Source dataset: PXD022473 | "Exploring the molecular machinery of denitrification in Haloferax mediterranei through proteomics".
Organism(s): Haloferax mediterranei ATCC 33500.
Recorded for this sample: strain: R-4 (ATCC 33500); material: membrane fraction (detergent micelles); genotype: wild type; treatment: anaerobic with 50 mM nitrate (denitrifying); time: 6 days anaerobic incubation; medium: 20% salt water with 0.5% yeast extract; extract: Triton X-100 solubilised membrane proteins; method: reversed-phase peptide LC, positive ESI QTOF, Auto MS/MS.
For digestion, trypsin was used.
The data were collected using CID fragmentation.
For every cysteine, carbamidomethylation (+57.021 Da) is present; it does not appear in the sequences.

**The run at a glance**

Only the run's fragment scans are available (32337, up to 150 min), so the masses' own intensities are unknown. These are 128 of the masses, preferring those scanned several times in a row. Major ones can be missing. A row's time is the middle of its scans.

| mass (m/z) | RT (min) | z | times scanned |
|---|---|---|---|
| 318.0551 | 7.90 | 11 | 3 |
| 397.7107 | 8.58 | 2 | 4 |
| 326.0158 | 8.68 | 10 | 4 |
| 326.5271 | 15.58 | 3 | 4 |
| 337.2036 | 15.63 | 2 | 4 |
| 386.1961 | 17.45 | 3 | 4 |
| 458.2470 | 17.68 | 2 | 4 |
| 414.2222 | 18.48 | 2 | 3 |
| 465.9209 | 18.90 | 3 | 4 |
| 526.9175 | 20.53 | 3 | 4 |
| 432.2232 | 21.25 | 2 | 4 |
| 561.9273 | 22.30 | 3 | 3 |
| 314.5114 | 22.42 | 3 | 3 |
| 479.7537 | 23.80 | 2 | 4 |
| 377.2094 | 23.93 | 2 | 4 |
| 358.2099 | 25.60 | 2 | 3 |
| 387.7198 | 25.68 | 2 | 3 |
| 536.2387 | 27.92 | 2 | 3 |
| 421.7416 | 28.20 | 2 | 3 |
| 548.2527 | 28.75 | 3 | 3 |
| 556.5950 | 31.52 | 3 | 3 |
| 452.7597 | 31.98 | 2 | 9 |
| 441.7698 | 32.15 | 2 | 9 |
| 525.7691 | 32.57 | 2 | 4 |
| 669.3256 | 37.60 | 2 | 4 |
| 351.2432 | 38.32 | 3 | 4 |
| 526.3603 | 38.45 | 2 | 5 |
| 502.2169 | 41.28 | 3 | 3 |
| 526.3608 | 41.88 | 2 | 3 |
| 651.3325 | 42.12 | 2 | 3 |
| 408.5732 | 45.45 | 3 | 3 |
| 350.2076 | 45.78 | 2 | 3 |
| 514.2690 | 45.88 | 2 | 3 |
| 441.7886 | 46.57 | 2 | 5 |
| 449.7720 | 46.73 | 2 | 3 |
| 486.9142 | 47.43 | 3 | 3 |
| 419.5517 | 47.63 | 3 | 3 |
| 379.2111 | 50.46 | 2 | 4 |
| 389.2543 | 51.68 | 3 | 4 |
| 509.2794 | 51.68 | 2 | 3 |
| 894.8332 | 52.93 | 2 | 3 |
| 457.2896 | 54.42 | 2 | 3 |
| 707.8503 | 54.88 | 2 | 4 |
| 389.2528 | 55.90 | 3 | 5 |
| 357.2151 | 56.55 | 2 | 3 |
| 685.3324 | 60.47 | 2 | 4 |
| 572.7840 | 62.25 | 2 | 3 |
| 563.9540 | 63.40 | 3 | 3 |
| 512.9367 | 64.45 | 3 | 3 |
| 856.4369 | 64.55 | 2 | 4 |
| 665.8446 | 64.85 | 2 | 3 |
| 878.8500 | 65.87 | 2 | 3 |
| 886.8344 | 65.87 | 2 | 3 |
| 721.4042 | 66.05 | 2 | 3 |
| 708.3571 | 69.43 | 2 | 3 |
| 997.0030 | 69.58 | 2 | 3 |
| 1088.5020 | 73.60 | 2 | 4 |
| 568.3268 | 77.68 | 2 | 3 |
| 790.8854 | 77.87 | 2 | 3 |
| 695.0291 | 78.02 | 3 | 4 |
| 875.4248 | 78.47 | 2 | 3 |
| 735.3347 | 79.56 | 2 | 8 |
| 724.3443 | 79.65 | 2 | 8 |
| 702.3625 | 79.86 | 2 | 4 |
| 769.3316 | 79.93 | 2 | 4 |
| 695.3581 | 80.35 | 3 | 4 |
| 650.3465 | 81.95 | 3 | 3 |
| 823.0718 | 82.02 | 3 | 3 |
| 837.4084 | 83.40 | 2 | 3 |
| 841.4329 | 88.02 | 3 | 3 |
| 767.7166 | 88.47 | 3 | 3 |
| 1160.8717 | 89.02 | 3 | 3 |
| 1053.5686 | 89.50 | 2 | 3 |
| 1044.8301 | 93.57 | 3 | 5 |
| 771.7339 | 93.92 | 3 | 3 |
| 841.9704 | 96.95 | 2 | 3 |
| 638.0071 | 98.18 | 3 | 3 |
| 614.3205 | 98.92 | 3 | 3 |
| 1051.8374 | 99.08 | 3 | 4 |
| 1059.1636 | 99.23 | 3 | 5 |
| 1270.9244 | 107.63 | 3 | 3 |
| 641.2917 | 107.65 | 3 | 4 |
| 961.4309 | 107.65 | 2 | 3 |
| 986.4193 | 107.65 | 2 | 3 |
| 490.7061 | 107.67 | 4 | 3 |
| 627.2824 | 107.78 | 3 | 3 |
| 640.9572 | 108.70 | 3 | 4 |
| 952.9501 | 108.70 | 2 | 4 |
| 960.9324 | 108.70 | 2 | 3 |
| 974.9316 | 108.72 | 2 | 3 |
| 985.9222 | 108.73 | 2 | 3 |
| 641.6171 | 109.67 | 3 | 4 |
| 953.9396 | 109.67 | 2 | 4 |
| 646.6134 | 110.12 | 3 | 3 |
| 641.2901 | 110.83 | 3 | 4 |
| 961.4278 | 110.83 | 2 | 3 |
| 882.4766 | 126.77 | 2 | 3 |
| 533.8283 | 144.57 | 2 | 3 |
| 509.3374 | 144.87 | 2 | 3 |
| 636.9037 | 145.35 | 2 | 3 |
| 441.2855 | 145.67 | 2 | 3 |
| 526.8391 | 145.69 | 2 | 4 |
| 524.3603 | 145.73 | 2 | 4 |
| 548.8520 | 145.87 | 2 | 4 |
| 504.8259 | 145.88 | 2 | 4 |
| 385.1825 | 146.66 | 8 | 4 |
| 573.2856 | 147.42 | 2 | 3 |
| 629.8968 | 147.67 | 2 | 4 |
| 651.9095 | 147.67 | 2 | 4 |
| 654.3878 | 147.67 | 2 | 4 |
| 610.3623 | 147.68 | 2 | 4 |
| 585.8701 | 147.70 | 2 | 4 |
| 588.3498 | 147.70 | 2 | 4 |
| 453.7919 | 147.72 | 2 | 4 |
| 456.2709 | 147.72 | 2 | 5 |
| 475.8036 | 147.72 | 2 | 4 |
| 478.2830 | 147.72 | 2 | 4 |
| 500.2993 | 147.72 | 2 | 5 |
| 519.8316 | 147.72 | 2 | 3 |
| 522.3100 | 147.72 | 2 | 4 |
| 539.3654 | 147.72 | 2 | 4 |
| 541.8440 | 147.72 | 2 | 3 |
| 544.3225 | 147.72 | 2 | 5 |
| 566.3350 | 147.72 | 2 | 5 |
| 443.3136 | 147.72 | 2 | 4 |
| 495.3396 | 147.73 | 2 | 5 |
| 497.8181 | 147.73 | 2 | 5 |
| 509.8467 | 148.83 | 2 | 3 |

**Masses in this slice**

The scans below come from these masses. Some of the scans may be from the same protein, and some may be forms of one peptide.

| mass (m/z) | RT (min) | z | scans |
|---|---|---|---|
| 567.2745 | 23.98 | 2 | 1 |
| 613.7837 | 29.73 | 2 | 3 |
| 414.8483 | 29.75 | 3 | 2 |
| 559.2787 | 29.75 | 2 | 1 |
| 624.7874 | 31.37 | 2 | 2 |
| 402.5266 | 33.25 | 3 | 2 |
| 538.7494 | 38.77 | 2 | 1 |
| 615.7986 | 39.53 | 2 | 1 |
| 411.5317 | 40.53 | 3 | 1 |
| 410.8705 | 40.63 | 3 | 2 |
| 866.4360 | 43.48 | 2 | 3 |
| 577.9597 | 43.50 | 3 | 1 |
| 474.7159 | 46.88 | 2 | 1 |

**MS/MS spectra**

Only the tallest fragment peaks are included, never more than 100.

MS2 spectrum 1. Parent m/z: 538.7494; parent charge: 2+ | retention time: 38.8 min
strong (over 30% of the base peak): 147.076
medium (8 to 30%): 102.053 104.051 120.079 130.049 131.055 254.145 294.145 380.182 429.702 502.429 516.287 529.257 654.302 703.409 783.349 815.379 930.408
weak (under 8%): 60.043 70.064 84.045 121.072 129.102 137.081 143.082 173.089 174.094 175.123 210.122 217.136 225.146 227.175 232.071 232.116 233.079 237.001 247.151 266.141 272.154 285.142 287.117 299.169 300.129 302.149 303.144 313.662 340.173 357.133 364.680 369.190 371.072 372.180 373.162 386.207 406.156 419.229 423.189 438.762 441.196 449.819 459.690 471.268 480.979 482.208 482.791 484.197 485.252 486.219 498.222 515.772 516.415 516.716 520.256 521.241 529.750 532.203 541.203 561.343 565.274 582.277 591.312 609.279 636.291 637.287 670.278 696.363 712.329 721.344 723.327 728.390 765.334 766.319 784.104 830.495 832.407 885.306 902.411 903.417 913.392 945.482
Best match: SMHQGIEFQ, fairly high
Fragment ions:
- 84.05: immonium E-H2O
- 104.05: immonium M
- 120.08: immonium F
- 130.05: y1-NH3
- 147.08: y1
- 294.15: y2
- 299.17: internal-QGI
- 406.16: y3-NH3
- 423.19: y3
- 429.70: y7 2+
- 484.20: b4
- 486.22: y8-H2O 2+
- 529.75: parent-H2O 2+
- 636.29: b6-H2O
- 637.29: b6-NH3
- 654.30: b6
- 721.34: y6
- 765.33: b7-H2O
- 766.32: b7-NH3
- 783.35: b7
- 902.41: a8
- 913.39: b8-NH3
- 930.41: b8

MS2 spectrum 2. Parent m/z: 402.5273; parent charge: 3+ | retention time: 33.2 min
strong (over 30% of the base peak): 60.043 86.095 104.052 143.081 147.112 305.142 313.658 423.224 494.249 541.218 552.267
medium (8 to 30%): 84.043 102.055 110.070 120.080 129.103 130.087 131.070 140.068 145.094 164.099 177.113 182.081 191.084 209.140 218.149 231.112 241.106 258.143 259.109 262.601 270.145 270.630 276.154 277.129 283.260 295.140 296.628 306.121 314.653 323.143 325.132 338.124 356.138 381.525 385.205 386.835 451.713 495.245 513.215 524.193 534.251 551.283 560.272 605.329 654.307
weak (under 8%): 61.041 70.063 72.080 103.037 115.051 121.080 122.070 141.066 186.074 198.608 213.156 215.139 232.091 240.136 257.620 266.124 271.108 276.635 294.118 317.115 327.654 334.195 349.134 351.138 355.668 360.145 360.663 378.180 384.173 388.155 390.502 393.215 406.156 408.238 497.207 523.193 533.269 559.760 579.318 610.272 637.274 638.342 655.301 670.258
Relative to scan 1, this peptide measures about 129.08 Da heavier. Shared peaks include that scan's b6. Moved by the same mass, divided by the ion's charge: that scan's y1 to 276.15 (y2 here), y2 to 423.22 (y3 here), y3 to 552.27 (y4 here), y7 2+ to 494.25 (y8 2+ here).
Best match: SMHQGIEFQ[Deamidated]K, high
Fragment ions:
- 60.04: immonium S
- 84.04: immonium E-H2O
- 86.10: immonium L/I
- 102.06: immonium E
- 104.05: immonium M
- 110.07: immonium H
- 120.08: immonium F
- 129.10: y1-H2O
- 130.09: y1-NH3
- 147.11: y1
- 191.08: a2
- 258.14: y2-H2O
- 262.60: b5-NH3 2+
- 271.11: b5 2+
- 276.15: y2
- 276.64: y4 2+
- 323.14: internal-HQG
- 327.65: b6 2+
- 338.12: b3-H2O
- 356.14: b3
- 423.22: y3
- 494.25: y8 2+
- 524.19: b5-NH3
- 534.25: y4-H2O
- 541.22: b5
- 552.27: y4
- 559.76: y9 2+
- 637.27: b6-NH3
- 654.31: b6

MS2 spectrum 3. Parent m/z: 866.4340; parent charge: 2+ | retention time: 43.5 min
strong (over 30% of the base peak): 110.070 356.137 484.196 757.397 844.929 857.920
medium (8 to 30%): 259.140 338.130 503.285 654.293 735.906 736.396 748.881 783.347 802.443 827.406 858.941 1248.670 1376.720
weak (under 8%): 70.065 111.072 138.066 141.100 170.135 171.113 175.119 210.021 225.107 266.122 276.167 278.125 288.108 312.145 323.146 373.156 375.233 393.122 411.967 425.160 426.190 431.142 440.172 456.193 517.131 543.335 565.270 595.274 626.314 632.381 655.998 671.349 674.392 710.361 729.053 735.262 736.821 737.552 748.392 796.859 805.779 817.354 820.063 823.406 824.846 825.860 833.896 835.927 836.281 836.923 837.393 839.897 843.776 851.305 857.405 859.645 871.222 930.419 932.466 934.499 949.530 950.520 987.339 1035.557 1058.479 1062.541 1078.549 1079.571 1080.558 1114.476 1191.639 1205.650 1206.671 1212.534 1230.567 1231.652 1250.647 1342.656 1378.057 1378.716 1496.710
Against scan 1, this peptide measures about 655.37 Da heavier. Shared peaks include scan 1's b4, b6, b7 and b8. Shifted by that mass, divided by the ion's charge: that scan's y1 to 802.44 (y6 here), y2 to 949.53 (y7 here), y3 to 1078.55 (y8 here), y6 to 1376.72 (y11 here), y7 2+ to 757.40 (y12 2+ here).
Best match: SMHQGIEFQK[Carbamyl]QVTR, fairly high
Fragment ions:
- 110.07: immonium H
- 111.07: immonium H isotope
- 171.11: internal-GI
- 175.12: y1
- 259.14: y2-NH3
- 266.12: internal-HQ
- 276.17: y2
- 323.15: internal-HQG
- 338.13: b3-H2O
- 356.14: b3
- 375.23: y3
- 484.20: b4
- 503.29: y4
- 654.29: b6
- 674.39: y5
- 748.39: y12-H2O 2+
- 748.88: y12-NH3 2+
- 757.40: y12 2+
- 783.35: b7
- 802.44: y6
- 857.92: parent-NH3 2+
- 930.42: b8
- 949.53: y7
- 1058.48: b9
- 1078.55: y8
- 1191.64: y9
- 1212.53: b10-NH3
- 1231.65: y10-NH3
- 1248.67: y10
- 1376.72: y11

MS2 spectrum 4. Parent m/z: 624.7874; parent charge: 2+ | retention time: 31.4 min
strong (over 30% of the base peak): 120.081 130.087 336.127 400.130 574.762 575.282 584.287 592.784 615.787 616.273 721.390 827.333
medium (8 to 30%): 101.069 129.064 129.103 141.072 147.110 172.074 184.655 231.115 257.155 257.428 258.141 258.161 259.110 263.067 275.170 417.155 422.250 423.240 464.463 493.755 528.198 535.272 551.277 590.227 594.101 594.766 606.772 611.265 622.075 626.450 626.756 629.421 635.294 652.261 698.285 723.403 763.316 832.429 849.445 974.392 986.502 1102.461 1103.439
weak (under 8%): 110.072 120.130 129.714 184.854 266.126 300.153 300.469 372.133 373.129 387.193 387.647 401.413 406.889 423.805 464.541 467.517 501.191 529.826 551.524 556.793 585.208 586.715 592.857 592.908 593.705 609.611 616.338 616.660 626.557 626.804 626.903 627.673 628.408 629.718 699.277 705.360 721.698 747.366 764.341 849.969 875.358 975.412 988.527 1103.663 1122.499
Best match: S[Formyl]M[Oxidation]HQGIEFQK, low; else [Formyl]-SM[Oxidation]HQGIEFQK, very low
Fragment ions (best match):
- 101.07: immonium Q
- 110.07: immonium H
- 120.08: immonium F
- 129.10: y1-H2O
- 130.09: y1-NH3
- 147.11: y1
- 258.14: y2-NH3
- 263.07: b2
- 275.17: y2
- 300.15: internal-GIE
- 336.13: b3-CH4SO
- 372.13: a3
- 400.13: b3
- 493.76: y8 2+
- 551.28: y4
- 585.21: b5
- 592.78: parent-CH4SO 2+
- 615.79: parent-H2O 2+
- 616.27: parent-NH3 2+
- 698.29: b6
- 721.39: y6
- 827.33: b7
- 832.43: y7-NH3
- 849.45: y7
- 974.39: b8
- 986.50: y8
- 1102.46: b9

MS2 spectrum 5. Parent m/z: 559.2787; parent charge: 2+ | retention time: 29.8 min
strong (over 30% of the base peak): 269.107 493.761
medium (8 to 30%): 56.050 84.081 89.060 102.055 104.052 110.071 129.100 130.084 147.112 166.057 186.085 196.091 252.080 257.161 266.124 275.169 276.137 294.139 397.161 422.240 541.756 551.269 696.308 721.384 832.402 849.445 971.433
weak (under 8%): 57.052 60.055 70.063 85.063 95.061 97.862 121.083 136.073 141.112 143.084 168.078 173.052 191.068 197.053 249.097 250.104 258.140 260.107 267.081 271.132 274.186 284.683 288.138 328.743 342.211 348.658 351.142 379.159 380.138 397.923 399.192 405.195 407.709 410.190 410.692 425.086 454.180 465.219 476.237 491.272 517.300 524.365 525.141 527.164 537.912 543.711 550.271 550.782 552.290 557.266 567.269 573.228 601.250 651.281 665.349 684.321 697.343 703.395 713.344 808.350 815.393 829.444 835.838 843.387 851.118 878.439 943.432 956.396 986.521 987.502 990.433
Best match: MHQGIEFQK, high
Fragment ions:
- 84.08: immonium K-NH3
- 102.06: immonium E
- 104.05: immonium M
- 110.07: immonium H
- 129.10: y1-H2O
- 130.08: y1-NH3
- 147.11: y1
- 186.09: internal-QG
- 257.16: y2-H2O
- 258.14: y2-NH3
- 266.12: internal-HQ
- 269.11: b2
- 275.17: y2
- 348.66: b6 2+
- 379.16: b3-H2O
- 380.14: b3-NH3
- 397.16: b3
- 422.24: y3
- 454.18: b4
- 493.76: y8 2+
- 550.27: parent-H2O 2+
- 551.27: y4
- 567.27: b5
- 696.31: b6
- 721.38: y6
- 832.40: y7-NH3
- 843.39: b7
- 849.45: y7
- 971.43: b8
- 986.52: y8

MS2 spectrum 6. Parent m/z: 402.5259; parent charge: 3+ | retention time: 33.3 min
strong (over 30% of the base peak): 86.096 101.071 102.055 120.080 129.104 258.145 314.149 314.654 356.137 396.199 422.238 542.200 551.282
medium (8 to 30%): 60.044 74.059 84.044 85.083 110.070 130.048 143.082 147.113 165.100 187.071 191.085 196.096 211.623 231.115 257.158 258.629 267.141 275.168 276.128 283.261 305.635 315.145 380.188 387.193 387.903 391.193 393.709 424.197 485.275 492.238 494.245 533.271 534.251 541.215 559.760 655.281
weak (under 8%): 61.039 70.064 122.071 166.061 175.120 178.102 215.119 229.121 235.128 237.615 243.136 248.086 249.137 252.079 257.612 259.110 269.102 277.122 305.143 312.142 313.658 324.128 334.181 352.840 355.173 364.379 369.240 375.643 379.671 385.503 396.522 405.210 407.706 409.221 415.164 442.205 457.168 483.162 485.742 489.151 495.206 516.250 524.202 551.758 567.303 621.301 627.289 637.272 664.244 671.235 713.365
The same precursor as scan 2 and at about the same time. A modification may sit on another residue here, which would move the fragments between the two sites. Recurring here: scan 2's b3, y1, y8 2+ and y9 2+.
Best match: SMHQ[Deamidated]GIEFQK, fairly high
Fragment ions:
- 60.04: a1
- 74.06: y1 2+
- 84.04: immonium E-H2O
- 86.10: immonium L/I
- 101.07: immonium Q
- 102.06: immonium E
- 110.07: immonium H
- 120.08: immonium F
- 147.11: y1
- 191.09: a2
- 211.62: y3 2+
- 257.16: y2-H2O
- 258.15: y2-NH3
- 267.14: y4-H2O 2+
- 275.17: y2
- 324.13: internal-HQ[Deamidated]G
- 356.14: b3
- 396.52: parent-H2O 3+
- 405.21: y3-NH3
- 422.24: y3
- 485.74: y8-NH3 2+
- 494.25: y8 2+
- 524.20: b5-H2O
- 533.27: y4-H2O
- 534.25: y4-NH3
- 542.20: b5
- 551.28: y4
- 559.76: y9 2+
- 627.29: a6
- 637.27: b6-H2O
- 655.28: b6

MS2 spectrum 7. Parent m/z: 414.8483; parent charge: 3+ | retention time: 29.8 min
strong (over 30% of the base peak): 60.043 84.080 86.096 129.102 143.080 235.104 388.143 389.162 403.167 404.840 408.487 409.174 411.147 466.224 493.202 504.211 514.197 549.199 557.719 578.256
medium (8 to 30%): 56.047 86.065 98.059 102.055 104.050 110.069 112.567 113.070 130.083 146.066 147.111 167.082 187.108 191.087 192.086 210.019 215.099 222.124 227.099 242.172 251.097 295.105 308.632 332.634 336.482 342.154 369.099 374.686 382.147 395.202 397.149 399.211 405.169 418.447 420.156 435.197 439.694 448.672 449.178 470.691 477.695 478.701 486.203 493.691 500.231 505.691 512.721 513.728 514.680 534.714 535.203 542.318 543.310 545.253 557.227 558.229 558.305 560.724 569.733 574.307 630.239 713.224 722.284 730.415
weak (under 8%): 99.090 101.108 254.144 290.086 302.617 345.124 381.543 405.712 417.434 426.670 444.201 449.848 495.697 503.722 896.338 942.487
Best match: not identified

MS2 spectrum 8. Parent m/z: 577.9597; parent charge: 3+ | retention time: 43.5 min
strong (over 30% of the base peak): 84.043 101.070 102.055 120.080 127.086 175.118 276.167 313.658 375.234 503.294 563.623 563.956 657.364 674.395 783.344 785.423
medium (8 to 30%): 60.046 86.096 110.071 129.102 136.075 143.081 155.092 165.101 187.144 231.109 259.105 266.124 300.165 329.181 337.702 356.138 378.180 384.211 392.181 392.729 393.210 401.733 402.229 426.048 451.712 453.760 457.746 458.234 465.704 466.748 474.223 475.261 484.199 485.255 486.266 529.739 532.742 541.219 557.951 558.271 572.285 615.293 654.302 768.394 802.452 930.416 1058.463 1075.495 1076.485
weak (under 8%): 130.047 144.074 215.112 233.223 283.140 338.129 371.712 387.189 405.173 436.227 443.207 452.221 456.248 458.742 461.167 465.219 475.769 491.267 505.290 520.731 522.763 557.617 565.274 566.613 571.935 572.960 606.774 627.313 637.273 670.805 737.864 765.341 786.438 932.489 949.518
The same neutral mass as scan 3, at another charge and at about the same time. Shared peaks include that scan's b9, y1, y2, y3, y4, y5, y6 and y7.
Best match: SMHQGIEFQK[Carbamyl]QVTR, fairly high
Fragment ions:
- 84.04: immonium E-H2O
- 86.10: immonium L/I
- 101.07: immonium Q
- 102.06: immonium E
- 110.07: immonium H
- 120.08: immonium F
- 175.12: y1
- 266.12: internal-HQ
- 276.17: y2
- 300.17: internal-QK[Carbamyl]
- 329.18: internal-QVT
- 337.70: y5 2+
- 338.13: b3-H2O
- 356.14: b3
- 375.23: y3
- 392.18: b7 2+
- 392.73: y6-H2O 2+
- 393.21: y6-NH3 2+
- 401.73: y6 2+
- 436.23: internal-HQGI
- 465.70: b8 2+
- 466.75: y7-NH3 2+
- 475.26: y7 2+
- 484.20: b4
- 486.27: y4-NH3
- 503.29: y4
- 520.73: b9-H2O 2+
- 529.74: b9 2+
- 541.22: b5
- 572.29: parent-NH3 3+
- 606.77: b10-NH3 2+
- 615.29: b10 2+
- 637.27: b6-NH3
- 654.30: b6
- 657.36: y5-NH3
- 670.81: b11-NH3 2+
- 674.40: y5
- 765.34: b7-H2O
- 783.34: b7
- 785.42: y6-NH3
- 802.45: y6
- 930.42: b8
- 932.49: y7-NH3
- 949.52: y7
- 1058.46: b9

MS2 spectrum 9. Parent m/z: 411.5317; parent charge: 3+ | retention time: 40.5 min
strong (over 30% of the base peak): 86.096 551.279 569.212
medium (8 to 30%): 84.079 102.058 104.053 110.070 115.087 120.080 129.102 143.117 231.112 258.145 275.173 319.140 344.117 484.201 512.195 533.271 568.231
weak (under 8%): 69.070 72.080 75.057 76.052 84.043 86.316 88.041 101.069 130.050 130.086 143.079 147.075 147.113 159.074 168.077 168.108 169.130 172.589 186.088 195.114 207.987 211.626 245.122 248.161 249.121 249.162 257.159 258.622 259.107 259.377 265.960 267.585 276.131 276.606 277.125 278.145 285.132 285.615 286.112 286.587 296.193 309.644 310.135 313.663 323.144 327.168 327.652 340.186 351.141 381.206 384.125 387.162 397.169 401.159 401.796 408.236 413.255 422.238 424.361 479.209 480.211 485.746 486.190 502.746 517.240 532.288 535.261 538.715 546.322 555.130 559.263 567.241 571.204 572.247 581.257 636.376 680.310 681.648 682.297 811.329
Compared with scan 6, this peptide measures about 27.02 Da heavier. Recurring here: that scan's y1, y2, y3, y3 2+ and y4. Moved by the same mass: that scan's b5 to 569.21, b6 to 682.30.
Best match: [Formyl]-SMHQGIEFQK, medium; else S[Formyl]MHQGIEFQK, very low
Fragment ions (best match):
- 84.04: immonium E-H2O
- 84.08: immonium K-NH3
- 86.10: immonium L/I
- 88.04: a1
- 104.05: immonium M
- 110.07: immonium H
- 120.08: immonium F
- 129.10: y1-H2O
- 130.09: y1-NH3
- 147.11: y1
- 186.09: internal-QG
- 211.63: y3 2+
- 257.16: y2-H2O
- 258.15: y2-NH3
- 275.17: y2
- 323.14: internal-HQG
- 397.17: b7-H2O 2+
- 422.24: y3
- 484.20: a4
- 512.20: b4
- 533.27: y4-H2O
- 551.28: y4
- 569.21: b5
- 682.30: b6
- 811.33: b7

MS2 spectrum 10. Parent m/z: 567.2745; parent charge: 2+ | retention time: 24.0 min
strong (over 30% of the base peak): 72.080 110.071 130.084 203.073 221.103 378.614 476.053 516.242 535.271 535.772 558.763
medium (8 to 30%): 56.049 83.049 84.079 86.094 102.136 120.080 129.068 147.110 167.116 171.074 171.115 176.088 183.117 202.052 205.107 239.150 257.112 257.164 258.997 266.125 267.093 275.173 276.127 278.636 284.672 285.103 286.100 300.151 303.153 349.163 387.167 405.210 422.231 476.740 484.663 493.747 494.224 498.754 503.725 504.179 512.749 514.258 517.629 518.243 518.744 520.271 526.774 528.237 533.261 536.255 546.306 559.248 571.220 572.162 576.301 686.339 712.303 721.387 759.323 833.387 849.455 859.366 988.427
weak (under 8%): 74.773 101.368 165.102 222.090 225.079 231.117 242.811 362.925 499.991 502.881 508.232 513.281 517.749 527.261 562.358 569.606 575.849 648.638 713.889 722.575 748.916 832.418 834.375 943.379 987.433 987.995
Compared with scan 5, this peptide measures about 15.99 Da heavier. Shared peaks include scan 5's y2, y3, y6 and y7. Shifted by that mass: that scan's b2 to 285.10, b6 to 712.30, b7 to 859.37, b8 to 987.43.
Best match: M[Oxidation]HQGIEFQK, high
Fragment ions:
- 86.09: immonium L/I
- 110.07: immonium H
- 120.08: immonium F
- 130.08: y1-NH3
- 221.10: b2-CH4SO
- 267.09: b2-H2O
- 275.17: y2
- 285.10: b2
- 349.16: b3-CH4SO
- 405.21: y3-NH3
- 422.23: y3
- 493.75: y8 2+
- 494.22: b8 2+
- 535.27: parent-CH4SO 2+
- 558.76: parent-NH3 2+
- 712.30: b6
- 721.39: y6
- 832.42: y7-NH3
- 849.46: y7
- 859.37: b7
- 987.43: b8

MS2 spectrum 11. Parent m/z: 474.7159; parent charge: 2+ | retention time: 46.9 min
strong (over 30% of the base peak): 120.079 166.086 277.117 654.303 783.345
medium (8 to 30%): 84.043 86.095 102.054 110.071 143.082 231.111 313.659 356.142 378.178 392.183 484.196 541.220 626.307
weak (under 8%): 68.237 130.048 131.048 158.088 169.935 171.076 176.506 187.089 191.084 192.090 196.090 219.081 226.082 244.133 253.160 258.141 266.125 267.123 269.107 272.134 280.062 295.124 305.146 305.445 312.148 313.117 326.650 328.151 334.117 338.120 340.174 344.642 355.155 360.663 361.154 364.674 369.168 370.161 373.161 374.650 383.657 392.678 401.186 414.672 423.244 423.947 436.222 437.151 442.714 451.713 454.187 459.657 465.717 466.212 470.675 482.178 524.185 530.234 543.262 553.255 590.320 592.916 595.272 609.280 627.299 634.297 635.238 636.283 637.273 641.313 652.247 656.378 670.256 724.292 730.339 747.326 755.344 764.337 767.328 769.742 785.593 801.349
Relative to scan 1, this peptide measures about 128.07 Da lighter. Shared peaks include scan 1's b4, b6 and b7. Shifted by that mass: that scan's y3 to 295.12 (y2 here).
Best match: SMHQGIEF, fairly high
Fragment ions:
- 84.04: immonium E-H2O
- 86.10: immonium L/I
- 102.05: immonium E
- 110.07: immonium H
- 120.08: immonium F
- 166.09: y1
- 191.08: a2
- 219.08: b2
- 266.13: internal-HQ
- 269.11: internal-MH
- 277.12: y2-H2O
- 295.12: y2
- 356.14: b3
- 383.66: b7-NH3 2+
- 392.18: b7 2+
- 454.19: internal-MHQG
- 465.72: parent-H2O 2+
- 484.20: b4
- 524.19: b5-NH3
- 541.22: b5
- 626.31: a6
- 636.28: b6-H2O
- 637.27: b6-NH3
- 654.30: b6
- 730.34: y6
- 783.35: b7

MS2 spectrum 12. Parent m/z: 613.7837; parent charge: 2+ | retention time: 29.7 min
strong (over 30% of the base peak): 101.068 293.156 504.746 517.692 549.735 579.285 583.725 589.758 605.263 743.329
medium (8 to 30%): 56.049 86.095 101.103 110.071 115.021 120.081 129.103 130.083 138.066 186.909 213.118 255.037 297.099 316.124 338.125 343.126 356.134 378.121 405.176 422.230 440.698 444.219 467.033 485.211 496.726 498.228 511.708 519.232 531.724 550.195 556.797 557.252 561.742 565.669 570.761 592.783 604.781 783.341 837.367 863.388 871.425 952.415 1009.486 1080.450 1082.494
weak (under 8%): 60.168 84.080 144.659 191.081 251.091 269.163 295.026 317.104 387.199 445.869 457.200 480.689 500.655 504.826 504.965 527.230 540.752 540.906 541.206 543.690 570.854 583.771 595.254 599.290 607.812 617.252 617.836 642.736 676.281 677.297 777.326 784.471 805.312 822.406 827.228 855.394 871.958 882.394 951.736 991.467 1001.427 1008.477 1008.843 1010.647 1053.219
Best match: SMHQGIEFQK and a sodium ion in place of a proton (+21.982 Da), position not fixed by the fragments, very low
Fragment ions:
- 84.08: immonium K-NH3
- 86.10: immonium L/I
- 110.07: immonium H
- 120.08: immonium F
- 129.10: y1-H2O
- 130.08: y1-NH3
- 191.08: a2
- 338.13: b3-H2O
- 356.13: b3
- 422.23: y3
- 504.75: y8 2+
- 531.72: b9-H2O 2+
- 541.21: b5
- 561.74: y9-NH3 2+
- 604.78: parent-H2O 2+
- 605.26: parent-NH3 2+
- 777.33: a7
- 805.31: b7
- 871.43: y7
- 991.47: y8-NH3
- 1008.48: y8
- 1080.45: b9

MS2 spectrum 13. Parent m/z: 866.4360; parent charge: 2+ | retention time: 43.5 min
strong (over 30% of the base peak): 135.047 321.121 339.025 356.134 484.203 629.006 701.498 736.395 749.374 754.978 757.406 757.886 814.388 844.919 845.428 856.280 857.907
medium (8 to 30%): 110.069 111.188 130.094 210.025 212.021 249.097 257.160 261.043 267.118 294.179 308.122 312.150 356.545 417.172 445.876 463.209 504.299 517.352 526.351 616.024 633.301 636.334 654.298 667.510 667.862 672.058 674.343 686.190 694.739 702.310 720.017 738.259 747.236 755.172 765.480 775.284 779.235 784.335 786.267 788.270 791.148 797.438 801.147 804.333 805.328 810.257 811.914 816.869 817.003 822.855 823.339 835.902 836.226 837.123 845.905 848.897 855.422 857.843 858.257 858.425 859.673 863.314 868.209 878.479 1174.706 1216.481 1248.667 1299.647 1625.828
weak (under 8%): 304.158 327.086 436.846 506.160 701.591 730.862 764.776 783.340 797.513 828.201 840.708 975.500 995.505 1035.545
Same neutral mass and time as scan 3, whose b3, b4, b6, b7, y10 and y12 2+ recur. So it is probably the same peptide, though this scan can't settle it alone.
Best match: unidentified

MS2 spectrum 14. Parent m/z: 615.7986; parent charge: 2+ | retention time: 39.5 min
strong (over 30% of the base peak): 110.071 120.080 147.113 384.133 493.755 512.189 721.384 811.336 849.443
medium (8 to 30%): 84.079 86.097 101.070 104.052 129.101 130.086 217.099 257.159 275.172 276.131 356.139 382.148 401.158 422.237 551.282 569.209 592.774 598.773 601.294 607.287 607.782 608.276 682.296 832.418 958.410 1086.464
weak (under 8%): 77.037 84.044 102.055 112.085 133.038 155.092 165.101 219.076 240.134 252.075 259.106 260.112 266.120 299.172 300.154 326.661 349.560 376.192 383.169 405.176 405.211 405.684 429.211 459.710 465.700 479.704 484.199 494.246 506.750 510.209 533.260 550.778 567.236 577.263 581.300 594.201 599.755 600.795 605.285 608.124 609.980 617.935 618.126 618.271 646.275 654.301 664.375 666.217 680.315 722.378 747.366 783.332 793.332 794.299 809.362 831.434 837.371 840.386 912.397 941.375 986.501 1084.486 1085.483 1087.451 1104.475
Against scan 6, the neutral mass is about 25.03 Da heavier. Recurring here: scan 6's y1, y2, y3 and y4. Shifted by that mass: that scan's b5 to 567.24, b6 to 680.32.
Best match: [Delta:H(2)C(2)]-SMHQGIEFQK, medium
Fragment ions:
- 84.04: immonium E-H2O
- 86.10: immonium L/I
- 101.07: immonium Q
- 102.06: immonium E
- 104.05: immonium M
- 110.07: immonium H
- 120.08: immonium F
- 129.10: y1-H2O
- 130.09: y1-NH3
- 147.11: y1
- 217.10: a2
- 257.16: y2-H2O
- 275.17: y2
- 276.13: internal-FQ
- 299.17: internal-QGI
- 300.15: internal-GIE
- 382.15: b3
- 405.18: internal-EFQ
- 405.21: y3-NH3
- 422.24: y3
- 493.76: y8 2+
- 510.21: b4
- 551.28: y4
- 567.24: b5
- 607.29: parent-NH3 2+
- 664.38: y5
- 680.32: b6
- 721.38: y6
- 809.36: b7
- 831.43: y7-H2O
- 832.42: y7-NH3
- 849.44: y7
- 986.50: y8
- 1084.49: b9
- 1085.48: b9 isotope

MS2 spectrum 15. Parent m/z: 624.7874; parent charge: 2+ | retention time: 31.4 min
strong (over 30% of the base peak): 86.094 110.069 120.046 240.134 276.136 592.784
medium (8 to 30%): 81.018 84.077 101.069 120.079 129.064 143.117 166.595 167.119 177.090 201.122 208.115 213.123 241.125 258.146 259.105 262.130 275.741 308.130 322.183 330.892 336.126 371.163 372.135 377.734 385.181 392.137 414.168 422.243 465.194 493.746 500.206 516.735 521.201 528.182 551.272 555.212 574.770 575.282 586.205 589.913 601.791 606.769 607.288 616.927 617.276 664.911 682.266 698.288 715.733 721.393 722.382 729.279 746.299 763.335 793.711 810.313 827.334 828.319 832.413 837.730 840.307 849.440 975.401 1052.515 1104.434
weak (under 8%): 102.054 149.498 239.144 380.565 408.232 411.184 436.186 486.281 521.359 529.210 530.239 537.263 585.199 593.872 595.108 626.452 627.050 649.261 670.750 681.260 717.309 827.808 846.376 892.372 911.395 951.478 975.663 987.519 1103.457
Best match: S[Formyl]M[Oxidation]HQGIEFQK, low; else [Formyl]-SM[Oxidation]HQGIEFQK, low
Fragment ions (best match):
- 86.09: immonium L/I
- 101.07: immonium Q
- 102.05: immonium E
- 110.07: immonium H
- 120.08: immonium F
- 258.15: y2-NH3
- 336.13: b3-CH4SO
- 372.14: a3
- 414.17: b7 2+
- 422.24: y3
- 493.75: y8 2+
- 528.18: b4
- 551.27: y4
- 585.20: b5
- 592.78: parent-CH4SO 2+
- 681.26: b6-NH3
- 698.29: b6
- 721.39: y6
- 763.34: b7-CH4SO
- 810.31: b7-NH3
- 827.33: b7
- 832.41: y7-NH3
- 849.44: y7

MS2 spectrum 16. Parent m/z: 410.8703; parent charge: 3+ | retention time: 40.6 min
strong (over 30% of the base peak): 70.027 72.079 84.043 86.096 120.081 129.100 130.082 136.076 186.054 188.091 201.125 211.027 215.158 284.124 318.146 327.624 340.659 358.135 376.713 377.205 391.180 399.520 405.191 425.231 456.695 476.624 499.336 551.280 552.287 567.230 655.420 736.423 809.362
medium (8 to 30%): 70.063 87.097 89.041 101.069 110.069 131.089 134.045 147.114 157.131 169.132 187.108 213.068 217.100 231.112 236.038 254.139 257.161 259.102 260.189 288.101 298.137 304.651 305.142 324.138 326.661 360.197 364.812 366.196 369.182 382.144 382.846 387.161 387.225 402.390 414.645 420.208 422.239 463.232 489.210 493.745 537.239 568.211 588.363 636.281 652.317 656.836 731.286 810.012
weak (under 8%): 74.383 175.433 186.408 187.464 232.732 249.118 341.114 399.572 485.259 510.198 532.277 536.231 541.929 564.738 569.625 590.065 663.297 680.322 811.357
Best match: [Delta:H(2)C(2)]-SMHQGIEFQK, low
Fragment ions:
- 84.04: immonium E-H2O
- 86.10: immonium L/I
- 110.07: immonium H
- 120.08: immonium F
- 147.11: y1
- 217.10: a2
- 257.16: y2-H2O
- 284.12: b5 2+
- 340.66: b6 2+
- 405.19: b7 2+
- 422.24: y3
- 425.23: y7 2+
- 551.28: y4
- 567.23: b5
- 663.30: b6-NH3
- 680.32: b6
- 809.36: b7

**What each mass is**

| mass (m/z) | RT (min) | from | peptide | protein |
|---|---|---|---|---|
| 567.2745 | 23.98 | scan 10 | M[Oxidation]HQGIEFQK | phaP |
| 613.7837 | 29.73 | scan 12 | SMHQGIEFQK plus a sodium ion in place of a proton (+21.982 Da), site not determined (only a guess) | phaP, if the peptide is right |
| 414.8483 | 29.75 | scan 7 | no label | - |
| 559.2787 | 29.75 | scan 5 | MHQGIEFQK | phaP |
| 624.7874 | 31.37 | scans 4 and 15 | S[Formyl]M[Oxidation]HQGIEFQK (site uncertain) | phaP |
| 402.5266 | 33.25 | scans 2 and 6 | SMHQGIEFQ[Deamidated]K | phaP |
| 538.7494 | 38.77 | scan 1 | SMHQGIEFQ | phaP |
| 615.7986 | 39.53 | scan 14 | [Delta:H(2)C(2)]-SMHQGIEFQK (uncertain) | phaP, if the peptide is right |
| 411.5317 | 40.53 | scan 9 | [Formyl]-SMHQGIEFQK (site uncertain) | phaP |
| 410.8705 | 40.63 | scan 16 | [Delta:H(2)C(2)]-SMHQGIEFQK (only a guess) | phaP, if the peptide is right |
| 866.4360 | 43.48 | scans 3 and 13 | SMHQGIEFQK[Carbamyl]QVTR | phaP |
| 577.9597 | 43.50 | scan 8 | SMHQGIEFQK[Carbamyl]QVTR | phaP |
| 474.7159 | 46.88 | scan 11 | SMHQGIEF | phaP |

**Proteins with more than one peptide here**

- Scans 1, 2, 3, 4, 5, 6, 8, 9, 10, 11 and 15: 5 peptides of PHA granule-associated protein PhaP (phaP, I3R9Z2). These scans cover residues 25-38 of its 154 residues. Scans 12, 14 and 16 may belong here too.